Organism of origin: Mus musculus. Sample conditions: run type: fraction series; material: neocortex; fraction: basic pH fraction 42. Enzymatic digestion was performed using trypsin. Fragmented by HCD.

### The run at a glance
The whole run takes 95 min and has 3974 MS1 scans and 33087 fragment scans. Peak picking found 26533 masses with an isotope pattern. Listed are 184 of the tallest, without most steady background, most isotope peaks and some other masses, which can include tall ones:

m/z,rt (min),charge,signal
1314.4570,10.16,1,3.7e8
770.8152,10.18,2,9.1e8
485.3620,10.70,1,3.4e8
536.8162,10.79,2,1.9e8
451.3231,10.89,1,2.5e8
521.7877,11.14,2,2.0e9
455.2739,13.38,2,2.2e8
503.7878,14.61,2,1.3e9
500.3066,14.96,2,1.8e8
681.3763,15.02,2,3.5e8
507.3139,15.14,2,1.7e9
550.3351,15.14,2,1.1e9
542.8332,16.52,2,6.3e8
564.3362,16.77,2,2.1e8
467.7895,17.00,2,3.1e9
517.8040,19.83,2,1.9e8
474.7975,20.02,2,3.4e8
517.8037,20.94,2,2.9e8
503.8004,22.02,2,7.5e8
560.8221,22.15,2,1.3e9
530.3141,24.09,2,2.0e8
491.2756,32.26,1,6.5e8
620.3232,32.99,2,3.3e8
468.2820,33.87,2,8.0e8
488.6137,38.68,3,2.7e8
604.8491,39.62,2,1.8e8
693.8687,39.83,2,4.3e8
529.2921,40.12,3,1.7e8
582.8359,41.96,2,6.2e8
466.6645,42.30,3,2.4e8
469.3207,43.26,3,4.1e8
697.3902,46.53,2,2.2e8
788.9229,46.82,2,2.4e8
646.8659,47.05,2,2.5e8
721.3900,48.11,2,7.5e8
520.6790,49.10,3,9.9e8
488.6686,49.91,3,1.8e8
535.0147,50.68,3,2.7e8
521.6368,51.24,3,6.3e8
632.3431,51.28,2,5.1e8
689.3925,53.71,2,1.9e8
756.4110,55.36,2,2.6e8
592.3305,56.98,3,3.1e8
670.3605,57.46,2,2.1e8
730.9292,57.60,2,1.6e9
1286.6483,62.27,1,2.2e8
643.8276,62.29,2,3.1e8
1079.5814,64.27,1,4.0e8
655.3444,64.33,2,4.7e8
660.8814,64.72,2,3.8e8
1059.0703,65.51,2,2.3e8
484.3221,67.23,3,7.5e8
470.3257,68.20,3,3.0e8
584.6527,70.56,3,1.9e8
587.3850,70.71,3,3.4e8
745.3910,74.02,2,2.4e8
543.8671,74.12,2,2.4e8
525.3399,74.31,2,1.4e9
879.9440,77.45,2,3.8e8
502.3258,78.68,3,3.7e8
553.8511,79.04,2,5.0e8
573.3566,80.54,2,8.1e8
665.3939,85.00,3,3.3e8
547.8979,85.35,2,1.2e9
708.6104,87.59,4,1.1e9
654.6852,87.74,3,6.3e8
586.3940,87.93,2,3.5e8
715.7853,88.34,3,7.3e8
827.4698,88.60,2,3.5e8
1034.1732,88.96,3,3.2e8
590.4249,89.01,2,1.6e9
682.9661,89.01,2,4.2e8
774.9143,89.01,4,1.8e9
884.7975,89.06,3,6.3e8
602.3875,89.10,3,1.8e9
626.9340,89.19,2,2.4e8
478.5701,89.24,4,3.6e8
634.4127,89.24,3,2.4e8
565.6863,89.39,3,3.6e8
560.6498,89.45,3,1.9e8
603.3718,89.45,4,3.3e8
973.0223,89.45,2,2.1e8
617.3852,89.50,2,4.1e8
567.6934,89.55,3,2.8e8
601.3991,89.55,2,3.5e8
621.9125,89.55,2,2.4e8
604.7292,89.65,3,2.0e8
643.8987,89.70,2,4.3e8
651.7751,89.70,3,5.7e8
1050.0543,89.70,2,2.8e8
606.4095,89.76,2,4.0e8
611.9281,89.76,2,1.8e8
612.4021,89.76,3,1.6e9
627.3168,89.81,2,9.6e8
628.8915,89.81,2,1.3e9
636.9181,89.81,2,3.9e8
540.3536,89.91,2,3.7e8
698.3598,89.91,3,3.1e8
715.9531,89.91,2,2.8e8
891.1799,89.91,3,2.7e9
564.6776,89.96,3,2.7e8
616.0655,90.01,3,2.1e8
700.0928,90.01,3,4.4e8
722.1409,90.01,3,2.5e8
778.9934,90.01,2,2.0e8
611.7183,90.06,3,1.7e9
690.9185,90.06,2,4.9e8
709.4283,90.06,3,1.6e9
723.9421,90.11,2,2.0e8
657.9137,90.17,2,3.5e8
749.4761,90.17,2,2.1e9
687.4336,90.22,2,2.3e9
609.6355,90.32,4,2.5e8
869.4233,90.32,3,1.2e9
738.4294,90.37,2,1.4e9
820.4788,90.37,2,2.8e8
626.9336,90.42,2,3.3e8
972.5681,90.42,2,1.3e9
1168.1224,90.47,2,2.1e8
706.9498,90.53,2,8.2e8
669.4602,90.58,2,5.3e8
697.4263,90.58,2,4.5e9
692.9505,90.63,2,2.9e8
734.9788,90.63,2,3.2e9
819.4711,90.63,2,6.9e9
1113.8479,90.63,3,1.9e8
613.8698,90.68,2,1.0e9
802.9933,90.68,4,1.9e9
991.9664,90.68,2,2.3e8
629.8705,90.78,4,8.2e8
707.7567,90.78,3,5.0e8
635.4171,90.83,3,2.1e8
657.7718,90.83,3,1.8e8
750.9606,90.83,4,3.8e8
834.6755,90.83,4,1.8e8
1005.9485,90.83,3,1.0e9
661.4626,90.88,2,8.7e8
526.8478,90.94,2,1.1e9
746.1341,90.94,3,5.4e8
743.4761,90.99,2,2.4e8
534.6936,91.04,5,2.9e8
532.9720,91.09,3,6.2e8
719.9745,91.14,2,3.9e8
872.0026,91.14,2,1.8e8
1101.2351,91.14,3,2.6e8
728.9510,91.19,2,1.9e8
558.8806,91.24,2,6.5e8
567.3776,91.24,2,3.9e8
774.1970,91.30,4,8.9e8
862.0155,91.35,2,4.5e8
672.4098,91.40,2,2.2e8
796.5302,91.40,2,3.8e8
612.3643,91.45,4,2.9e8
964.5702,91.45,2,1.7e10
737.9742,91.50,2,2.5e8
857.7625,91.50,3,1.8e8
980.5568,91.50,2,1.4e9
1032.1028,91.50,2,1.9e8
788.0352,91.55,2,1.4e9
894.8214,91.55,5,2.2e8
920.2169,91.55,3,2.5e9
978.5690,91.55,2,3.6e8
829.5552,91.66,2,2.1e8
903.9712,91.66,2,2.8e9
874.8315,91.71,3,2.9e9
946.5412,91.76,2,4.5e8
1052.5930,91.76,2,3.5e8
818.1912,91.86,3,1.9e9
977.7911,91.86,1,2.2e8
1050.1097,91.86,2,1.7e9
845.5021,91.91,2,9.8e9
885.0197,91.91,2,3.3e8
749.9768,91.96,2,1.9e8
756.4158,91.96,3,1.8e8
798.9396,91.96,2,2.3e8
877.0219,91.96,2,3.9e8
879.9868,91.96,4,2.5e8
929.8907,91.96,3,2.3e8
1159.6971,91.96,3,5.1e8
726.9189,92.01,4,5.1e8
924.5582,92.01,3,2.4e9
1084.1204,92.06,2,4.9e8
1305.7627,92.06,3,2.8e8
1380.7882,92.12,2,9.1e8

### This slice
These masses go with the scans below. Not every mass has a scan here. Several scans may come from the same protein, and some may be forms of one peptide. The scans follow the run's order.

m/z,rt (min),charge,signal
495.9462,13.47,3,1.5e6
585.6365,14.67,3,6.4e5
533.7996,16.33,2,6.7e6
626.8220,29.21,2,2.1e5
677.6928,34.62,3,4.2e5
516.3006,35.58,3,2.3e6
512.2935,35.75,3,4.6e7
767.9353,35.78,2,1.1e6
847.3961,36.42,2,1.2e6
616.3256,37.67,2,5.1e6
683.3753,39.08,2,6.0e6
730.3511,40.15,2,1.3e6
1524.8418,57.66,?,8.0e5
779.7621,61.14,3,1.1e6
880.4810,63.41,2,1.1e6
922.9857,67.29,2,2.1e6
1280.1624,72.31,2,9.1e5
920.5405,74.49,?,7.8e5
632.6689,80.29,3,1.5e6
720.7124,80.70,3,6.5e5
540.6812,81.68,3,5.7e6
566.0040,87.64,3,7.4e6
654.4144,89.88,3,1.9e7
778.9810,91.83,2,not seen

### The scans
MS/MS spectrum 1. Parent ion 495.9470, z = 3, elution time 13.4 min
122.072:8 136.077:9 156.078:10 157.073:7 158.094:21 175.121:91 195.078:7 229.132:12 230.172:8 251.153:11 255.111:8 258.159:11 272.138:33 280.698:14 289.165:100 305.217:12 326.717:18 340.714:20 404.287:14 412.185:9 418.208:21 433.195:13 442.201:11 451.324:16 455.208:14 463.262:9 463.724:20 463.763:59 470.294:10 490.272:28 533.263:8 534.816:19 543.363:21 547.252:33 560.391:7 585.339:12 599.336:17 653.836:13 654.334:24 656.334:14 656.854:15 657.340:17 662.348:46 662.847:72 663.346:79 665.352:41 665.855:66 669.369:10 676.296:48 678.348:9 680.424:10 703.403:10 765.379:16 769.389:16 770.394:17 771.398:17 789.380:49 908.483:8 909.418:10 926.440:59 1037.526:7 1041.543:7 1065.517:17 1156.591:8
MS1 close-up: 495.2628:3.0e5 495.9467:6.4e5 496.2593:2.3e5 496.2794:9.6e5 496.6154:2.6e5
Fragment annotation:
y1-NH3: 158.094
y1: 175.121
internal HL: 251.153
y2-NH3: 272.138
b2^2: 280.698
y2: 289.165
intact tag: 305.217
b3-NH3^2: 340.714
b1: 404.287
y3: 418.208
y7-NH3^2: 455.208
y7^2: 463.724
b5^2: 470.294
prec-NH3^3: 490.272
y8-NH3^2: 533.263
b6^2: 534.816
b2-NH3: 543.363
y4: 547.252
b2: 560.391
b7^2: 599.336
y5: 676.296
b3-NH3: 680.424
y6: 789.380
y7-NH3: 909.418
y7: 926.440
y8-NH3: 1065.517
Putative IDs:
* [TMTpro]-VRHLEEENR: 0.99

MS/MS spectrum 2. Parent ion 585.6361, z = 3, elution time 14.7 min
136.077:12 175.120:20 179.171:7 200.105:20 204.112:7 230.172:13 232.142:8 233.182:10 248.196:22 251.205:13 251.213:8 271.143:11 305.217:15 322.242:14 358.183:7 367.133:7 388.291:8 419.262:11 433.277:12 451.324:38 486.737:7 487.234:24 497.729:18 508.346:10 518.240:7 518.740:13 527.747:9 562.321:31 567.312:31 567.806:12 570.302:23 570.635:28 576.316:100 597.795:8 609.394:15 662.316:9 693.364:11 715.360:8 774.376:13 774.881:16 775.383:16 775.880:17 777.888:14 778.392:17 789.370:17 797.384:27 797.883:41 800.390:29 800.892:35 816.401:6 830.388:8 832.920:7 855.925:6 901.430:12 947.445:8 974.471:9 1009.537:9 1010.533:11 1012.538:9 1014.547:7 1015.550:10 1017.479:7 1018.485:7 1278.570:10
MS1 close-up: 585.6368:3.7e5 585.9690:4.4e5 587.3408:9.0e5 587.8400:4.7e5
Fragment annotation:
immonium Y: 136.077
y1: 175.120
intact tag: 305.217
y6^2: 358.183
b1: 433.277
b2: 562.321
y6: 715.360
b4: 778.392
y9-CH4SO: 1014.547
Putative IDs:
* [TMTpro]-QEDTVYPAQM[Oxidation]PR: 0.25

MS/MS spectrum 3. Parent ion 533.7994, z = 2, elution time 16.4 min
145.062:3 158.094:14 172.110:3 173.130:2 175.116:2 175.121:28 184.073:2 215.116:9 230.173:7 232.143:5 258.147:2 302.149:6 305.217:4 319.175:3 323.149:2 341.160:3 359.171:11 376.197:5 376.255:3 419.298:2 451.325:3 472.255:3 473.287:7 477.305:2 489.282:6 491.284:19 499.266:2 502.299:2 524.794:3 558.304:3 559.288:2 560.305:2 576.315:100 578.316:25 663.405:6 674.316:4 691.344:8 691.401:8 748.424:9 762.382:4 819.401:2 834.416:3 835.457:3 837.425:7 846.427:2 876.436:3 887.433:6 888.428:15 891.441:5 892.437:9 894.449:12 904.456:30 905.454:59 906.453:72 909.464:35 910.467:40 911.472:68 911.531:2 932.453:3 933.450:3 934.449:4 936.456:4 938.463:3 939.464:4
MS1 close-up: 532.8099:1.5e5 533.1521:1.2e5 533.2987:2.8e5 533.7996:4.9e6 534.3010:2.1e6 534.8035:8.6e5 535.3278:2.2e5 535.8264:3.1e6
Fragment annotation:
y1-NH3: 158.094
y1: 175.121
y2-NH3: 215.116
y2: 232.143
internal SIG: 258.147
y3-NH3: 302.149
intact tag: 305.217
y3: 319.175
y4-NH3: 359.171
y4: 376.197
b1: 376.255
y5-NH3: 472.255
y5: 489.282
b2: 491.284
prec-H2O^2: 524.794
y6-H2O: 558.304
y6-NH3: 559.288
b3-H2O: 560.305
y6: 576.315
b3: 578.316
a4: 663.405
y7-NH3: 674.316
y7: 691.344
b4: 691.401
b5: 748.424
b6: 835.457
Putative IDs:
* [TMTpro]-ADSIGSGR: 0.99

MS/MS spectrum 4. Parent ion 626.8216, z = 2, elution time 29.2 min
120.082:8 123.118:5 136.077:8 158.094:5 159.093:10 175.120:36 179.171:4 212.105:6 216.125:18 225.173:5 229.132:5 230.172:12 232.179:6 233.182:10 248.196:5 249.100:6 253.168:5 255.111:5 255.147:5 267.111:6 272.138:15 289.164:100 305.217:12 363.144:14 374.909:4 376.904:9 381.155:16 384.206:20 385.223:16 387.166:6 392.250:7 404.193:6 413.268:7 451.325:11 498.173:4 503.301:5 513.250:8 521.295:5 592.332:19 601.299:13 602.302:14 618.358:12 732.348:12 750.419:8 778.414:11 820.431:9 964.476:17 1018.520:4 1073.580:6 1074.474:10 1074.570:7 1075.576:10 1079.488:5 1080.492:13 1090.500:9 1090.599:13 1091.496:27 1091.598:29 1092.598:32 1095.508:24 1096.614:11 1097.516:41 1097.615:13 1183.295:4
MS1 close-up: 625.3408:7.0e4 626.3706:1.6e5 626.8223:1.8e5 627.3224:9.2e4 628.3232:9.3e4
Fragment annotation:
y1-NH3: 158.094
immonium W: 159.093
y1: 175.120
y2-NH3: 272.138
y2: 289.164
intact tag: 305.217
y3-NH3: 387.166
b1: 392.250
y3: 404.193
b2: 521.295
b3: 592.332
y6: 732.348
a4: 750.419
b4: 778.414
b6: 964.476
Putative IDs:
* [TMTpro]-SEAWADNR: 0.99

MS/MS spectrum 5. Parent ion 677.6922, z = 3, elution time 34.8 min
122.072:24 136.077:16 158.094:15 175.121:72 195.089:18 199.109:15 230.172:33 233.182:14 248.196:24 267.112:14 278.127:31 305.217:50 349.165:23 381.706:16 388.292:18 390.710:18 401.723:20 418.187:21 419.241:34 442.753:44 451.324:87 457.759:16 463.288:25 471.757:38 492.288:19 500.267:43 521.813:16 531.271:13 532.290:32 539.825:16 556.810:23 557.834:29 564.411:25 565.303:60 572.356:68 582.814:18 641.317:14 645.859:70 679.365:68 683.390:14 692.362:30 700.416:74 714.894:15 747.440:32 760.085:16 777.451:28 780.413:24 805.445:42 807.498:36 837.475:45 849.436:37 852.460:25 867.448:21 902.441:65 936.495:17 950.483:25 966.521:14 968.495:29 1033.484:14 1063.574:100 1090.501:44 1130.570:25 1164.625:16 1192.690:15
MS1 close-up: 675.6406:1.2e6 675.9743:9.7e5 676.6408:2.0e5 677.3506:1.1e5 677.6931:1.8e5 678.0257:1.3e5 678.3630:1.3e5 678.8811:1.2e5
Fragment annotation:
y1-NH3: 158.094
y1: 175.121
intact tag: 305.217
y8^2: 419.241
b2: 463.288
y10^2: 532.290
y6: 572.356
y11^2: 582.814
b4: 679.365
y7-NH3: 683.390
y7: 700.416
b5: 780.413
y8: 837.475
b6-H2O: 849.436
b6: 867.448
b7-H2O: 950.483
y9: 966.521
b7: 968.495
y10: 1063.574
y11: 1164.625
Putative IDs:
* [TMTpro]-SASETSTPEHQGGGLLR: 0.99

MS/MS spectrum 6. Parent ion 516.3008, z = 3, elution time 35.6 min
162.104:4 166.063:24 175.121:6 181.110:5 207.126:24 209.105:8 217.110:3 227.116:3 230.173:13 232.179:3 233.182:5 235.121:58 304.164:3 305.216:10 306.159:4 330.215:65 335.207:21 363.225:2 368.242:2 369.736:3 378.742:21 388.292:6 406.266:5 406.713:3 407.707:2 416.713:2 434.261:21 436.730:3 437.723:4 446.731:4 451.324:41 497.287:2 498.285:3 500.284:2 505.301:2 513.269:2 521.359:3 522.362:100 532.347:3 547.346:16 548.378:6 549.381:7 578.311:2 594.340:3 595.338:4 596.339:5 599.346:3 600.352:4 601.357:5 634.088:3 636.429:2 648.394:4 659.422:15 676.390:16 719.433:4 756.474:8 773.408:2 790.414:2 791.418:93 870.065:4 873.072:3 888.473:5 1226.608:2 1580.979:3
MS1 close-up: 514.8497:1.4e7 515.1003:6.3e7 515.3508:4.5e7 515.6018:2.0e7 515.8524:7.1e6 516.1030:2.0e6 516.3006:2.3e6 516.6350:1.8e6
Fragment annotation:
internal HA-CO: 181.110
internal PH-CO: 207.126
internal HA: 209.105
internal PH: 235.121
intact tag: 305.216
internal PHA: 306.159
y3^2: 330.215
y4^2: 378.742
a1: 406.266
b1: 434.261
y1: 451.324
b6^2: 513.269
y2: 522.362
b2: 547.346
a3: 648.394
y3: 659.422
b3: 676.390
y4: 756.474
b4-H2O: 773.408
b4: 791.418
b5: 888.473
Putative IDs:
* [TMTpro]-ELEDPHAK[TMTpro]: 0.99

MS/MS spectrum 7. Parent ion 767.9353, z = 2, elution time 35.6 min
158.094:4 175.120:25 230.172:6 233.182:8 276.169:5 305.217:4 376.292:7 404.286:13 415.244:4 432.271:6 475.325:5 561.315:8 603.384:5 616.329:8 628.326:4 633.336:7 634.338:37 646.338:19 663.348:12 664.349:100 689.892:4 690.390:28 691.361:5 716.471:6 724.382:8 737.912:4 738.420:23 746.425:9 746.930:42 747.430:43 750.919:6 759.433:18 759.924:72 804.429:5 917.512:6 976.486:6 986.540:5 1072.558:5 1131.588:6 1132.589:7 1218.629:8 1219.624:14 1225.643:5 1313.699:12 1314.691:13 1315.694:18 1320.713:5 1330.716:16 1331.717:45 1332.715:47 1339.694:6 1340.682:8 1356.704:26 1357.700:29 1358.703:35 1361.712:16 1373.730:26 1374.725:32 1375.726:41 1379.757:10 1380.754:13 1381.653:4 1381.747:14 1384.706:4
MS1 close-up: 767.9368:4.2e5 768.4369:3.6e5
Fragment annotation:
y1-NH3: 158.094
y1: 175.120
y2: 276.169
intact tag: 305.217
a1: 376.292
b1: 404.286
y3-NH3: 415.244
y3: 432.271
b2: 475.325
y4: 561.315
b3: 603.384
b4: 716.471
y9: 1131.588
y9 13C: 1132.589
Putative IDs:
* [TMTpro]-VAQLEEERTR: 0.90

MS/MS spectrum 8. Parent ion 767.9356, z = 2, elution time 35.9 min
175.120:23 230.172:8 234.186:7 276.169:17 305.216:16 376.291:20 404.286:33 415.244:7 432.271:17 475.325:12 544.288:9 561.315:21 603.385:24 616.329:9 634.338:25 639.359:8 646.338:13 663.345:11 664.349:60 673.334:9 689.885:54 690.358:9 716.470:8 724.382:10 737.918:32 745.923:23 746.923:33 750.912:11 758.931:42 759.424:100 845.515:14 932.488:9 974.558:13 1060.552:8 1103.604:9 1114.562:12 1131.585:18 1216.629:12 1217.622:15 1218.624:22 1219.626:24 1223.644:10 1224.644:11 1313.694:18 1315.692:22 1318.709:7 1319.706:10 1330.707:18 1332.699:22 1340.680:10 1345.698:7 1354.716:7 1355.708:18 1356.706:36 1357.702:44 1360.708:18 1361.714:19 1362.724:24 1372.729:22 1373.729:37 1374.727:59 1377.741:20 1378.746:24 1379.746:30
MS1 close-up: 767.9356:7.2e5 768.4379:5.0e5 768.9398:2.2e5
Same precursor as scan 7 and at about the same time. The peaks in common include that scan's b2, b3, b4, y1, y2, y3, y4 and y9.
Fragment annotation:
y1: 175.120
y2: 276.169
intact tag: 305.216
a1: 376.291
b1: 404.286
y3-NH3: 415.244
y3: 432.271
b2: 475.325
y4-NH3: 544.288
y4: 561.315
b3: 603.385
y5-NH3: 673.334
y5: 690.358
b4: 716.470
prec-H2O^2: 758.931
prec-NH3^2: 759.424
b5: 845.515
y7: 932.488
b6: 974.558
y8: 1060.552
b7: 1103.604
y9-NH3: 1114.562
y9: 1131.585
Putative IDs:
* [TMTpro]-VAQLEEERTR: 0.99

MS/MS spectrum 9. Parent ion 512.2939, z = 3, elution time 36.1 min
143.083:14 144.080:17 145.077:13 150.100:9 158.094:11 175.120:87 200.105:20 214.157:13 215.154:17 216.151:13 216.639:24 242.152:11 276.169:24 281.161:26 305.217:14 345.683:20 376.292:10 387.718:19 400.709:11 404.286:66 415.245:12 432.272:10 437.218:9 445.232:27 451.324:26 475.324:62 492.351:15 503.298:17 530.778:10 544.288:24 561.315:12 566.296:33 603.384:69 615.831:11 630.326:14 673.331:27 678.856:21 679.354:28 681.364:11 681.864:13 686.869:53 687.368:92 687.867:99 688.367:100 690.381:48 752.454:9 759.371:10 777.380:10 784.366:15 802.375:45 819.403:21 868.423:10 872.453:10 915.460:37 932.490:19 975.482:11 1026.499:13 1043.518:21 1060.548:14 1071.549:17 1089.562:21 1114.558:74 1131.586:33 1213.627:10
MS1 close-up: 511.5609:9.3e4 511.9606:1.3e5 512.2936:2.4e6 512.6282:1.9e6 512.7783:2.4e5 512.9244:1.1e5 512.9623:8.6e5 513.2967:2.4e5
The same neutral mass as scan 8, in a different charge state and at about the same time. The peaks in common include scan 8's b3, y1, y2, y3, y4, y7, y8 and y9.
Fragment annotation:
y1-NH3: 158.094
y1: 175.120
internal AQ: 200.105
internal QL-CO: 214.157
y3^2: 216.639
internal QL: 242.152
y2: 276.169
y4^2: 281.161
intact tag: 305.217
y5^2: 345.683
a1: 376.292
b1: 404.286
y3-NH3: 415.245
y3: 432.272
b2: 475.324
y8^2: 530.778
y4-NH3: 544.288
y4: 561.315
y9^2: 566.296
b3: 603.384
y5-NH3: 673.331
y6-NH3: 802.375
y6: 819.403
y7-NH3: 915.460
y7: 932.490
y8-NH3: 1043.518
y8: 1060.548
y9-NH3: 1114.558
y9: 1131.586
Putative IDs:
* [TMTpro]-VAQLEEERTR: 0.99

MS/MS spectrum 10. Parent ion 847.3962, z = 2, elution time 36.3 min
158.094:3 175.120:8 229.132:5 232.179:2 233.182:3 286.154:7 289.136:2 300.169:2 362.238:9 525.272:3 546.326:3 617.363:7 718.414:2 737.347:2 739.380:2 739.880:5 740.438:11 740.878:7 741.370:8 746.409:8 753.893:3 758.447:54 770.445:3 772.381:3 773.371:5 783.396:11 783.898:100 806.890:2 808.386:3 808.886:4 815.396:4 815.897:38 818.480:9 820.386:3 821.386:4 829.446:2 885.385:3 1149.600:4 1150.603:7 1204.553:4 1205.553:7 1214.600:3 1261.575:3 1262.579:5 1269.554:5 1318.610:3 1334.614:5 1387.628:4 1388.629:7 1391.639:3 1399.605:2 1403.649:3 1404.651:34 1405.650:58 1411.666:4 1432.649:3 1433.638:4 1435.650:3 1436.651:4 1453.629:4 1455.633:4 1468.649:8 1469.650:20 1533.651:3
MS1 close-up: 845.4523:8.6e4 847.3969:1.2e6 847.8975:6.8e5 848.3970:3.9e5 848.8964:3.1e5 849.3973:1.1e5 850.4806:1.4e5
Fragment annotation:
y1-NH3: 158.094
y1: 175.120
y2-NH3: 289.136
b1: 362.238
b3: 546.326
b4: 617.363
a5: 718.414
y6-CH4SO: 737.347
b5: 746.409
prec-CH4SO^2: 815.396
b6-CH4SO: 829.446
b10: 1388.629
Putative IDs:
* [TMTpro]-GPSAEM[Oxidation]QGYM[Oxidation]MR: 0.90

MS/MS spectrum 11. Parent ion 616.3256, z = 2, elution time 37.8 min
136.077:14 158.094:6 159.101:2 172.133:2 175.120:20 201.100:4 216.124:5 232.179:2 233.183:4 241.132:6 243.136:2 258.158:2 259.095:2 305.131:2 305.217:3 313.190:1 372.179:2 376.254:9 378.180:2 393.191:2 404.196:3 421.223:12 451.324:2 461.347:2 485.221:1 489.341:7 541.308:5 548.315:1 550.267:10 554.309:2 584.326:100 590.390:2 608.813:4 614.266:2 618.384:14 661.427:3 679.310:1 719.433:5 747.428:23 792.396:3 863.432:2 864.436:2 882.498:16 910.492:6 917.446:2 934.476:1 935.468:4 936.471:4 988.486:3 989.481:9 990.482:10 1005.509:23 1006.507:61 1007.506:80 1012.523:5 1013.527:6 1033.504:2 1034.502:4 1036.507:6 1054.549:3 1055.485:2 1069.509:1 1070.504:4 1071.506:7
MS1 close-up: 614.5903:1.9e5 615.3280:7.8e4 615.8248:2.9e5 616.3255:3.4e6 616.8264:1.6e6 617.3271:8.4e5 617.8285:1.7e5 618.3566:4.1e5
Fragment annotation:
immonium Y: 136.077
y1-NH3: 158.094
y1: 175.120
y2-CH4SO: 258.158
y2-NH3: 305.131
intact tag: 305.217
b1: 376.254
y3-CH4SO: 421.223
a2: 461.347
y3: 485.221
b2: 489.341
y4-CH4SO: 550.267
prec-CH4SO^2: 584.326
a3: 590.390
y4: 614.266
b3: 618.384
y5-CH4SO: 679.310
a4: 719.433
b4: 747.428
y6-CH4SO: 792.396
a5: 882.498
b5: 910.492
Putative IDs:
* [TMTpro]-AIEEYM[Oxidation]R: 0.99

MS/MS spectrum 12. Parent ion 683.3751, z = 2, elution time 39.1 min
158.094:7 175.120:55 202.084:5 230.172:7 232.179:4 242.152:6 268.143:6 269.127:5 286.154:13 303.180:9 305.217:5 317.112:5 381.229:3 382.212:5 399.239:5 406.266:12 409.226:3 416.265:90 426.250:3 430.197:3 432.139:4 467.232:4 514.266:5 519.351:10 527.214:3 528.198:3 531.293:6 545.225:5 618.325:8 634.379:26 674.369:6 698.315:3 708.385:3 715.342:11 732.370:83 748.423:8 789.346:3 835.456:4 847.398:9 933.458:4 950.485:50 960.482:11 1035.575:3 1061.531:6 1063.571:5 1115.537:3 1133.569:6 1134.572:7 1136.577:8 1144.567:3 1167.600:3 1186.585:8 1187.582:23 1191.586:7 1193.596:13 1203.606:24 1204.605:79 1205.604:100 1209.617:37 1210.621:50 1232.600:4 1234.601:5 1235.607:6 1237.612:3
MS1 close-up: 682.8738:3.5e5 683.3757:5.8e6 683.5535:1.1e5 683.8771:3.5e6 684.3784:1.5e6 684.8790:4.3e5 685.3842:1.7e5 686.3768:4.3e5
Fragment annotation:
y1-NH3: 158.094
y1: 175.120
internal NS: 202.084
internal LQ: 242.152
y2-NH3: 286.154
y2: 303.180
intact tag: 305.217
internal DNS: 317.112
y3-NH3: 399.239
b1: 406.266
y3: 416.265
internal LDNS: 430.197
internal DNSD: 432.139
y4-NH3: 514.266
b2: 519.351
y4: 531.293
y5: 618.325
b3: 634.379
prec-H2O^2: 674.369
y6-NH3: 715.342
y6: 732.370
b4: 748.423
b5: 835.456
y7: 847.398
b6-NH3: 933.458
b6: 950.485
y8: 960.482
a7: 1035.575
b7: 1063.571
Putative IDs:
* [TMTpro]-TLDNSDLQR: 0.99

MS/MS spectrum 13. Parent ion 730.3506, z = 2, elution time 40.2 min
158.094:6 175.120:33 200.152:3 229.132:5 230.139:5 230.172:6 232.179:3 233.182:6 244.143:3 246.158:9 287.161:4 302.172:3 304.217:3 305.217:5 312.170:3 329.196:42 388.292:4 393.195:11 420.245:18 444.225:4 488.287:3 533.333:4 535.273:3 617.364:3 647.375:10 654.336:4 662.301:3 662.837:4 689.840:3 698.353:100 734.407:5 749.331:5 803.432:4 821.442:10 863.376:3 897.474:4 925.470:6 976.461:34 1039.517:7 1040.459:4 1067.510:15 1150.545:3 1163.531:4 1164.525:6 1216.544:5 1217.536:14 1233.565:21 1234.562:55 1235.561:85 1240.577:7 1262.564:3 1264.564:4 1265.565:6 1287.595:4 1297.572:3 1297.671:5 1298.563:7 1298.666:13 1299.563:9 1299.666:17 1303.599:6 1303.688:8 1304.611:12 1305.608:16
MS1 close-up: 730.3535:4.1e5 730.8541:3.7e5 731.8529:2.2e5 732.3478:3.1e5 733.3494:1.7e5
Fragment annotation:
y1-NH3: 158.094
y1: 175.120
y2-NH3: 229.132
y2: 246.158
intact tag: 305.217
y3-CH4SO: 329.196
y3: 393.195
b1: 420.245
y4-CH4SO: 444.225
b2: 533.333
b3: 647.375
y6-CH4SO: 662.301
prec-CH4SO^2: 698.353
b4: 734.407
y7-CH4SO: 749.331
b5-H2O: 803.432
b5: 821.442
y8-CH4SO: 863.376
y9-CH4SO: 976.461
a7: 1039.517
y9: 1040.459
b7: 1067.510
b8-CH4SO: 1150.545
Putative IDs:
* [TMTpro]-DLNSSMDM[Oxidation]AR: 0.99

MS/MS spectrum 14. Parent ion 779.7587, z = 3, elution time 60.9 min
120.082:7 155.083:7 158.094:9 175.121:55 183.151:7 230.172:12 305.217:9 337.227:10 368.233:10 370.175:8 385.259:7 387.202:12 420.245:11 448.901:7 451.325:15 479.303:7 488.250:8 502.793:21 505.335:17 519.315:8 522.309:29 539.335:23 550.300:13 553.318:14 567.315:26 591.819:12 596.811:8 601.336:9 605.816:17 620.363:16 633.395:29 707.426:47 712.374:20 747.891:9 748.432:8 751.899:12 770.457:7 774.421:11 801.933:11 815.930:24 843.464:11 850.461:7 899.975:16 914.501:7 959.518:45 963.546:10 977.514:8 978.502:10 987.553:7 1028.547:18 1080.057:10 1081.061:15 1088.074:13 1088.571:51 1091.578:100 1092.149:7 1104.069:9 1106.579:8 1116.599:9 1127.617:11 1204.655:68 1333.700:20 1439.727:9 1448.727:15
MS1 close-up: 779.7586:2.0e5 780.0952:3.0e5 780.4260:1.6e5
Fragment annotation:
internal PG: 155.083
y1-NH3: 158.094
y1: 175.121
intact tag: 305.217
y3-NH3: 368.233
internal PGSQ: 370.175
y3: 385.259
b1: 420.245
b6^2: 502.793
b2: 519.315
y5-NH3: 522.309
y5: 539.335
b7^2: 567.315
b3: 620.363
y7: 707.426
b11^2: 751.899
b12^2: 815.930
y16-H2O^2: 850.461
b14^2: 899.975
y18^2: 959.518
y9: 963.546
b6-NH3: 987.553
b7-NH3: 1116.599
y12: 1204.655
y13: 1333.700
y14: 1448.727
Putative IDs:
* [TMTpro]-DVTLRDEPGSQQPAPGPIR: 0.99

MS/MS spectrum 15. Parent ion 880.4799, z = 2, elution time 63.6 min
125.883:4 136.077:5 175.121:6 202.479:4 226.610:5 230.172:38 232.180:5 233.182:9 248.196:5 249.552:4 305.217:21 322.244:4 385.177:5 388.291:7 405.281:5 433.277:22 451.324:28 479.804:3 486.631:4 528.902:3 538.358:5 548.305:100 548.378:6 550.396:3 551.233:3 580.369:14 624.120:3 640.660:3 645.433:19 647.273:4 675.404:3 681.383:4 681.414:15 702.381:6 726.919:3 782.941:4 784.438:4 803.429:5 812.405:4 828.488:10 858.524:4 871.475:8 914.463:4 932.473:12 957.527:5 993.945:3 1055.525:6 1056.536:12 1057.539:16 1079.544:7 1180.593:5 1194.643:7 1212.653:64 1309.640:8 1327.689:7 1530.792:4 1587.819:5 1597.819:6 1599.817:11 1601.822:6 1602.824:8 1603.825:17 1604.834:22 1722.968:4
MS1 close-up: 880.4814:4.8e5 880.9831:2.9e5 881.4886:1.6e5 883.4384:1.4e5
Fragment annotation:
intact tag: 305.217
internal PGTE: 385.177
a1: 405.281
b1: 433.277
y1: 451.324
b2: 548.305
y2: 580.369
y3: 681.414
b4: 702.381
b5: 803.429
y4: 828.488
prec-H2O^2: 871.475
b6-H2O: 914.463
b6: 932.473
y5: 957.527
b7: 1079.544
b8: 1180.593
y8-H2O: 1194.643
y8: 1212.653
b9: 1309.640
y9: 1327.689
Putative IDs:
* [TMTpro]-QDPGTEFTEK[TMTpro]: 0.99

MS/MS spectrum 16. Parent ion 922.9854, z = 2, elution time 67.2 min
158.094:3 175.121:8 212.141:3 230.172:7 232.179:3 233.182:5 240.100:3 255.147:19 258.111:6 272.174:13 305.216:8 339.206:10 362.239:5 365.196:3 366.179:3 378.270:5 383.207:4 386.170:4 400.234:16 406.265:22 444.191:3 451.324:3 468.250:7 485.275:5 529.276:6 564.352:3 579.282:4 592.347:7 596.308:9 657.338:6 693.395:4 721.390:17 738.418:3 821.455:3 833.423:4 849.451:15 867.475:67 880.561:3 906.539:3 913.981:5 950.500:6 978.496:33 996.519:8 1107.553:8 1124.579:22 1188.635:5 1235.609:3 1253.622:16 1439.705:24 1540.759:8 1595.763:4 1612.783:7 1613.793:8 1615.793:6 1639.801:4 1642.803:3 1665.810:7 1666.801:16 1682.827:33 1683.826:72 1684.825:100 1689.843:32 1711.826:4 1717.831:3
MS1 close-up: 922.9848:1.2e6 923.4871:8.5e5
Fragment annotation:
y1-NH3: 158.094
y1: 175.121
internal EQ-H2O: 240.100
y2-NH3: 255.147
internal EQ: 258.111
y2: 272.174
intact tag: 305.216
internal PLQ: 339.206
a1: 378.270
y3-NH3: 383.207
internal QEQ: 386.170
y3: 400.234
b1: 406.265
internal WEQ: 444.191
internal QEPL: 468.250
y4: 529.276
a2: 564.352
b2: 592.347
internal PLQEQ: 596.308
y5: 657.338
a3: 693.395
b3: 721.390
a4: 821.455
b4: 849.451
y7: 867.475
prec-H2O^2: 913.981
a5: 950.500
b5: 978.496
y8: 996.519
y9-NH3: 1107.553
y9: 1124.579
b7: 1188.635
y10-H2O: 1235.609
y10: 1253.622
y11: 1439.705
Putative IDs:
* [TMTpro]-TWEQEPLQEQPR: 0.99

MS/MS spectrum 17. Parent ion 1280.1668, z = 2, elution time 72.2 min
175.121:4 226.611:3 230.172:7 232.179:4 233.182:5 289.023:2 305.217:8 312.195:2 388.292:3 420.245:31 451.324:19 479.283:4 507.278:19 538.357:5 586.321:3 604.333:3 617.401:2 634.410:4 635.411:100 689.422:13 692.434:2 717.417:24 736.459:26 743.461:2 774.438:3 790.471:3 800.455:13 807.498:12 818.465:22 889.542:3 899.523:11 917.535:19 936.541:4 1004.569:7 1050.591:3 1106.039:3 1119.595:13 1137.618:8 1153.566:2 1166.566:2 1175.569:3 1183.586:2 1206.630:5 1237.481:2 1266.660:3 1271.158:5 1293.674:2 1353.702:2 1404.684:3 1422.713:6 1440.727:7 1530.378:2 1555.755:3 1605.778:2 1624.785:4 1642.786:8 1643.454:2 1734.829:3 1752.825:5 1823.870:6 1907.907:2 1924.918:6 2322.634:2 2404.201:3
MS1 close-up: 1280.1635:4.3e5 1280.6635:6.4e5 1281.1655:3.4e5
Fragment annotation:
intact tag: 305.217
internal PIT: 312.195
b1: 420.245
y1: 451.324
a2: 479.283
b2: 507.278
y2: 538.357
b3-H2O: 586.321
b3: 604.333
y3-H2O: 617.401
y3: 635.411
a4: 689.422
b4: 717.417
y4: 736.459
y5-NH3: 790.471
b5-H2O: 800.455
y5: 807.498
b5: 818.465
a6: 889.542
b6-H2O: 899.523
b6: 917.535
y6: 936.541
b7: 1004.569
y7: 1050.591
b8: 1119.595
y8: 1137.618
b9: 1206.630
y9: 1266.660
prec-H2O^2: 1271.158
y10: 1353.702
b11-H2O: 1404.684
b11: 1422.713
y11: 1440.727
y12: 1555.755
b13-H2O: 1605.778
y13-H2O: 1624.785
y13: 1642.786
b14-H2O: 1734.829
b14: 1752.825
b15: 1823.870
b16: 1924.918
Putative IDs:
* [TMTpro]-DSPITVSDSSESNEATPSK[TMTpro]: 0.99

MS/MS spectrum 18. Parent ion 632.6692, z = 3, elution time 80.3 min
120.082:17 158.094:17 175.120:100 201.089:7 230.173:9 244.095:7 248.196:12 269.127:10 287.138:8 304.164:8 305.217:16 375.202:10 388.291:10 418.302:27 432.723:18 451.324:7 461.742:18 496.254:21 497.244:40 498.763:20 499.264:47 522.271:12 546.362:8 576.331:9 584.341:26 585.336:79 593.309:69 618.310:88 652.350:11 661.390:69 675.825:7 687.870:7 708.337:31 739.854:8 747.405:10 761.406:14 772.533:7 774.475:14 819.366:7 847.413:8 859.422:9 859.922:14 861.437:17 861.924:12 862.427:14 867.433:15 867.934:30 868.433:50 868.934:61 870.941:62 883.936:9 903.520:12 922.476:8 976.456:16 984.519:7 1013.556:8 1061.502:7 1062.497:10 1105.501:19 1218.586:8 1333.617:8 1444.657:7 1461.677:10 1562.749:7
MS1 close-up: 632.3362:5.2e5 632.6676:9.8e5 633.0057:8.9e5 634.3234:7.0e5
Fragment annotation:
immonium F: 120.082
y1-NH3: 158.094
y1: 175.120
internal AE: 201.089
internal QD: 244.095
y2-NH3: 287.138
y2: 304.164
intact tag: 305.217
y3: 375.202
b1: 418.302
y7^2: 432.723
y8^2: 497.244
y4: 522.271
b2: 546.362
y5: 593.309
y10^2: 618.310
b8^2: 652.350
b3: 661.390
y11^2: 675.825
b9^2: 687.870
y6: 708.337
y12^2: 739.854
b10^2: 761.406
b4: 774.475
y7-NH3: 847.413
b12^2: 861.437
b5: 903.520
y8-NH3: 976.456
y9-NH3: 1105.501
y10-NH3: 1218.586
y11-NH3: 1333.617
y12-NH3: 1461.677
Putative IDs:
* [TMTpro]-LQDLEERDAFAER: 0.99

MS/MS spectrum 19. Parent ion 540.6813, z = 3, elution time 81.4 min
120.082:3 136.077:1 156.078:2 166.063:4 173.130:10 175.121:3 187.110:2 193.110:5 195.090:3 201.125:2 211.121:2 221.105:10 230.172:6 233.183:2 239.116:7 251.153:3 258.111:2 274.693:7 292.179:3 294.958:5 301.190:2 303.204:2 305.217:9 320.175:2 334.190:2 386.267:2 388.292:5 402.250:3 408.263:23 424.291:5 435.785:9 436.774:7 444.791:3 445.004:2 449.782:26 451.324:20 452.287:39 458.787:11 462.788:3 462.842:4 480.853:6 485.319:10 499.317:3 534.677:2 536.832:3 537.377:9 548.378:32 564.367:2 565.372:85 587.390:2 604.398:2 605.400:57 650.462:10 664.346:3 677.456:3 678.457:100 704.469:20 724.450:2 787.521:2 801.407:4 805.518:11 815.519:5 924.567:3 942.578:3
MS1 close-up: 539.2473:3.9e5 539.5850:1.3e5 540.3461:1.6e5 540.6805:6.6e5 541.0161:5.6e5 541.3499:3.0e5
Fragment annotation:
immonium F: 120.082
internal TV-CO: 173.130
internal TV: 201.125
internal HT-CO: 211.121
internal HT-H2O: 221.105
internal HT: 239.116
internal IH: 251.153
y2^2: 274.693
y3^2: 303.204
intact tag: 305.217
b4^2: 408.263
a1: 424.291
b5-H2O^2: 449.782
y1: 451.324
b1: 452.287
b5^2: 458.787
y6-H2O^2: 462.788
b6-H2O^2: 499.317
prec-H2O^3: 534.677
b7^2: 536.832
a2: 537.377
y2: 548.378
b2: 565.372
y3-H2O: 587.390
y3: 605.400
a3: 650.462
b3: 678.457
y4: 704.469
a4: 787.521
y5: 805.518
b4: 815.519
y6-H2O: 924.567
y6: 942.578
Putative IDs:
* [TMTpro]-FIIHTVGPK[TMTpro]: 0.99

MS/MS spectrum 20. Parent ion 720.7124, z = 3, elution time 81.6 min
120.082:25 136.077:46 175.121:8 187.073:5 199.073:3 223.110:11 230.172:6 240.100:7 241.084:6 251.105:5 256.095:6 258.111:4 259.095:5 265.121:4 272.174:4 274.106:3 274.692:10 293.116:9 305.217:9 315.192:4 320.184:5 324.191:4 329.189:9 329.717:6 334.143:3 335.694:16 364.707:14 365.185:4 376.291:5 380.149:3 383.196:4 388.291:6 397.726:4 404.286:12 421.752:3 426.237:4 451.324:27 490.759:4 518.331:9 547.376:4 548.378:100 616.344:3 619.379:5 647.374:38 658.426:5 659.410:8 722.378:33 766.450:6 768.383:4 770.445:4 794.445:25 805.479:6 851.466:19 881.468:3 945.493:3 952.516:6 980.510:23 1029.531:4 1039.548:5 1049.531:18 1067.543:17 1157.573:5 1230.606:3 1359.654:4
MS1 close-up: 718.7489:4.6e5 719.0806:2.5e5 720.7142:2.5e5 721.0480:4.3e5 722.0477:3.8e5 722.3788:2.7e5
Fragment annotation:
y1: 175.121
b3-H2O^2: 320.184
b3^2: 329.189
b4^2: 364.707
y5: 616.344
Putative IDs:
* [TMTpro]-HSQALVEM[Oxidation]AEQLEQAR: 0.90

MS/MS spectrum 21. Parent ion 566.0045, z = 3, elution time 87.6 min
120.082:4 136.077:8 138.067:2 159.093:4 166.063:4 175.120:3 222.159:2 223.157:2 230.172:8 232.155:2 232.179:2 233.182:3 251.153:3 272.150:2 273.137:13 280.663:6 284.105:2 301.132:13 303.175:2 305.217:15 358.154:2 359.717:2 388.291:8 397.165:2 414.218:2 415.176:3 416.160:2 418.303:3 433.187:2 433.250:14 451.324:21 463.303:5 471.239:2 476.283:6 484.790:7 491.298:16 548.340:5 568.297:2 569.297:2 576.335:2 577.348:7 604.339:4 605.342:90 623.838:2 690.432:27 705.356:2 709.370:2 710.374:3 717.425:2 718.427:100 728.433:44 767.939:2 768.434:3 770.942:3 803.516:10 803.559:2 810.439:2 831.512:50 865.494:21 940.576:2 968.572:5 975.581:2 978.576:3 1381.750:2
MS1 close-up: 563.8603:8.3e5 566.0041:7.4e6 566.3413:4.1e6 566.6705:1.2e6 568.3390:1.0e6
Fragment annotation:
immonium Y: 136.077
immonium W: 159.093
internal IH-CO: 223.157
internal IH: 251.153
internal HY-CO: 273.137
internal HY: 301.132
intact tag: 305.217
internal IHY: 414.218
internal HYN: 415.176
y4^2: 433.250
y1: 451.324
a1: 463.303
b5^2: 484.790
b1: 491.298
y2-NH3: 548.340
a2: 577.348
b2: 605.342
a3: 690.432
b3: 718.427
y3: 728.433
a4: 803.516
b4: 831.512
y4: 865.494
a5: 940.576
b5: 968.572
y5: 978.576
Putative IDs:
* [TMTpro]-WNLIHYNK[TMTpro]: 0.99

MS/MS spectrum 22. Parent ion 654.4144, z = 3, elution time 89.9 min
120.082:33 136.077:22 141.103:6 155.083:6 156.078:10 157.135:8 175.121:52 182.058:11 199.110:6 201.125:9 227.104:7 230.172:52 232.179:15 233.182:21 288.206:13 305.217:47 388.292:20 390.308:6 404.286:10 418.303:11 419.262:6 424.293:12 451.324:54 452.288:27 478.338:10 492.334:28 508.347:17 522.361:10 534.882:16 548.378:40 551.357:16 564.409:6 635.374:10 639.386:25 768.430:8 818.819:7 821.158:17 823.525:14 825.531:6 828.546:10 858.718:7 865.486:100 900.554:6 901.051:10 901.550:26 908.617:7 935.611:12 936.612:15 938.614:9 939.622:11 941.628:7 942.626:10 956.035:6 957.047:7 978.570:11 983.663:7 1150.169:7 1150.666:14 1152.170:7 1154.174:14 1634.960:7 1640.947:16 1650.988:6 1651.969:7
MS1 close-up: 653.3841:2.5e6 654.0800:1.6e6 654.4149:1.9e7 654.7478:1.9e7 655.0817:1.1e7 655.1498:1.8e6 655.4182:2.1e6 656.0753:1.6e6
Fragment annotation:
immonium F: 120.082
intact tag: 305.217
a1: 424.293
y1: 451.324
b1: 452.288
b3^2: 492.334
y2: 508.347
b2: 551.357
y3: 639.386
y4: 768.430
y5: 865.486
y6: 978.570
b3: 983.663
Putative IDs:
* [TMTpro]-FVK[TMTpro]IPEMGK[TMTpro]: 0.99

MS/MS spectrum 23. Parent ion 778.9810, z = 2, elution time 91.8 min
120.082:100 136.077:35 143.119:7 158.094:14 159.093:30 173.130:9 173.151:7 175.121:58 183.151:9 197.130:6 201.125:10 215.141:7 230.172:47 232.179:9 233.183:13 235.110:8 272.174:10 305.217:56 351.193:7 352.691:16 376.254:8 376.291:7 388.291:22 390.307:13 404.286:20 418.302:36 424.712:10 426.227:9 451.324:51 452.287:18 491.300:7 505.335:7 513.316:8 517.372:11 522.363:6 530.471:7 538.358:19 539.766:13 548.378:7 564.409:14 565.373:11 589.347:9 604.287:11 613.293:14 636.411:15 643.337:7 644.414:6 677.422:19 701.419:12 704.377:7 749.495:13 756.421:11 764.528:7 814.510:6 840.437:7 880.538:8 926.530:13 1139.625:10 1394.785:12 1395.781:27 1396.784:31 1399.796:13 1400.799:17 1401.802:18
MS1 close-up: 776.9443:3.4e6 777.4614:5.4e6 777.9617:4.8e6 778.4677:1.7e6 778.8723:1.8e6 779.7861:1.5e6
Fragment annotation:
immonium F: 120.082
intact tag: 305.217
a1: 390.307
b1: 418.302
y1: 451.324
b2: 565.373
b3: 636.411
y3: 677.422
b4: 749.495
b5: 880.538
Putative IDs:
* [TMTpro]-IFALMPEK[TMTpro]: 0.99

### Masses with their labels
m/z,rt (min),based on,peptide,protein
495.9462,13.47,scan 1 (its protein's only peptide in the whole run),[TMTpro]-VRHLEEENR,Auh (rests on one peptide)
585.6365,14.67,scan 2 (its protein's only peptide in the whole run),[TMTpro]-QEDTVYPAQM[Oxidation]PR (only a guess),"Fuz, if the peptide is right (rests on one peptide)"
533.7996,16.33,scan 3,[TMTpro]-ADSIGSGR,Agap1
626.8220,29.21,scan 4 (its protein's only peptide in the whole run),[TMTpro]-SEAWADNR,Plin3 (rests on one peptide)
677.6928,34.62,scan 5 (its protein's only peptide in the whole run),[TMTpro]-SASETSTPEHQGGGLLR,Fndc5 (rests on one peptide)
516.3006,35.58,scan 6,[TMTpro]-ELEDPHAK[TMTpro],Dhx16
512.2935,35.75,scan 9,[TMTpro]-VAQLEEERTR,Myh14
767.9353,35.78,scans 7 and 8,[TMTpro]-VAQLEEERTR,Myh14
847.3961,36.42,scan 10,[TMTpro]-GPSAEM[Oxidation]QGYM[Oxidation]MR,Syngap1
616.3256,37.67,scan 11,[TMTpro]-AIEEYM[Oxidation]R,Syngap1
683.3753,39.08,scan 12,[TMTpro]-TLDNSDLQR,Agap1
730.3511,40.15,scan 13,[TMTpro]-DLNSSMDM[Oxidation]AR,a variant or close relative of Syngap1
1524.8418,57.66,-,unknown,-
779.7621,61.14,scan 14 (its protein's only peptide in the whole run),[TMTpro]-DVTLRDEPGSQQPAPGPIR,Mthfsd (rests on one peptide)
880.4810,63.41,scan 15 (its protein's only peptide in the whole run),[TMTpro]-QDPGTEFTEK[TMTpro],Cyp2s1 (rests on one peptide)
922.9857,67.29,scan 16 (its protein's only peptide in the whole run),[TMTpro]-TWEQEPLQEQPR,Lsr (rests on one peptide)
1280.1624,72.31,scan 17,[TMTpro]-DSPITVSDSSESNEATPSK[TMTpro],Nwd2
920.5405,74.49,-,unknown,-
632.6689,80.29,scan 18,[TMTpro]-LQDLEERDAFAER,Dhx16
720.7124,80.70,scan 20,[TMTpro]-HSQALVEM[Oxidation]AEQLEQAR,Myh14
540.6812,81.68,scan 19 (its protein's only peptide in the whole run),[TMTpro]-FIIHTVGPK[TMTpro],Gdap2 (rests on one peptide)
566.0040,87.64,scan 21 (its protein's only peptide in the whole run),[TMTpro]-WNLIHYNK[TMTpro],Unc80 (rests on one peptide)
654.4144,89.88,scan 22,[TMTpro]-FVK[TMTpro]IPEMGK[TMTpro],Nwd2
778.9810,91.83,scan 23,[TMTpro]-IFALMPEK[TMTpro],Ptcd3

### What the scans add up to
- Scans 3 and 12: 2 peptides of Arf-GAP with GTPase, ANK repeat and PH domain-containing protein 1 (Agap1, E9Q3K3). These scans cover residues 224-232 and 589-596 of its 1056 residues.
- Scans 6 and 18: 2 peptides of Pre-mRNA-splicing factor ATP-dependent RNA helicase DHX16 (Dhx16, Q921Y1). These scans cover residues 175-187 and 1023-1030 of its 1044 residues.
- Scans 7, 8, 9 and 20: 2 peptides of Myosin-14 (Myh14, Q6URW6). These scans cover residues 903-912 and 1222-1237 of its 2000 residues.
- Scans 10, 11 and 13: 3 peptides of Ras/Rap GTPase-activating protein SynGAP (Syngap1, F6SEU4) or of its close relatives.
- Scans 17 and 22: 2 peptides of NACHT and WD repeat domain-containing protein 2 (Nwd2, Q6P5U7). These scans cover residues 269-277 and 1700-1718 of its 1742 residues.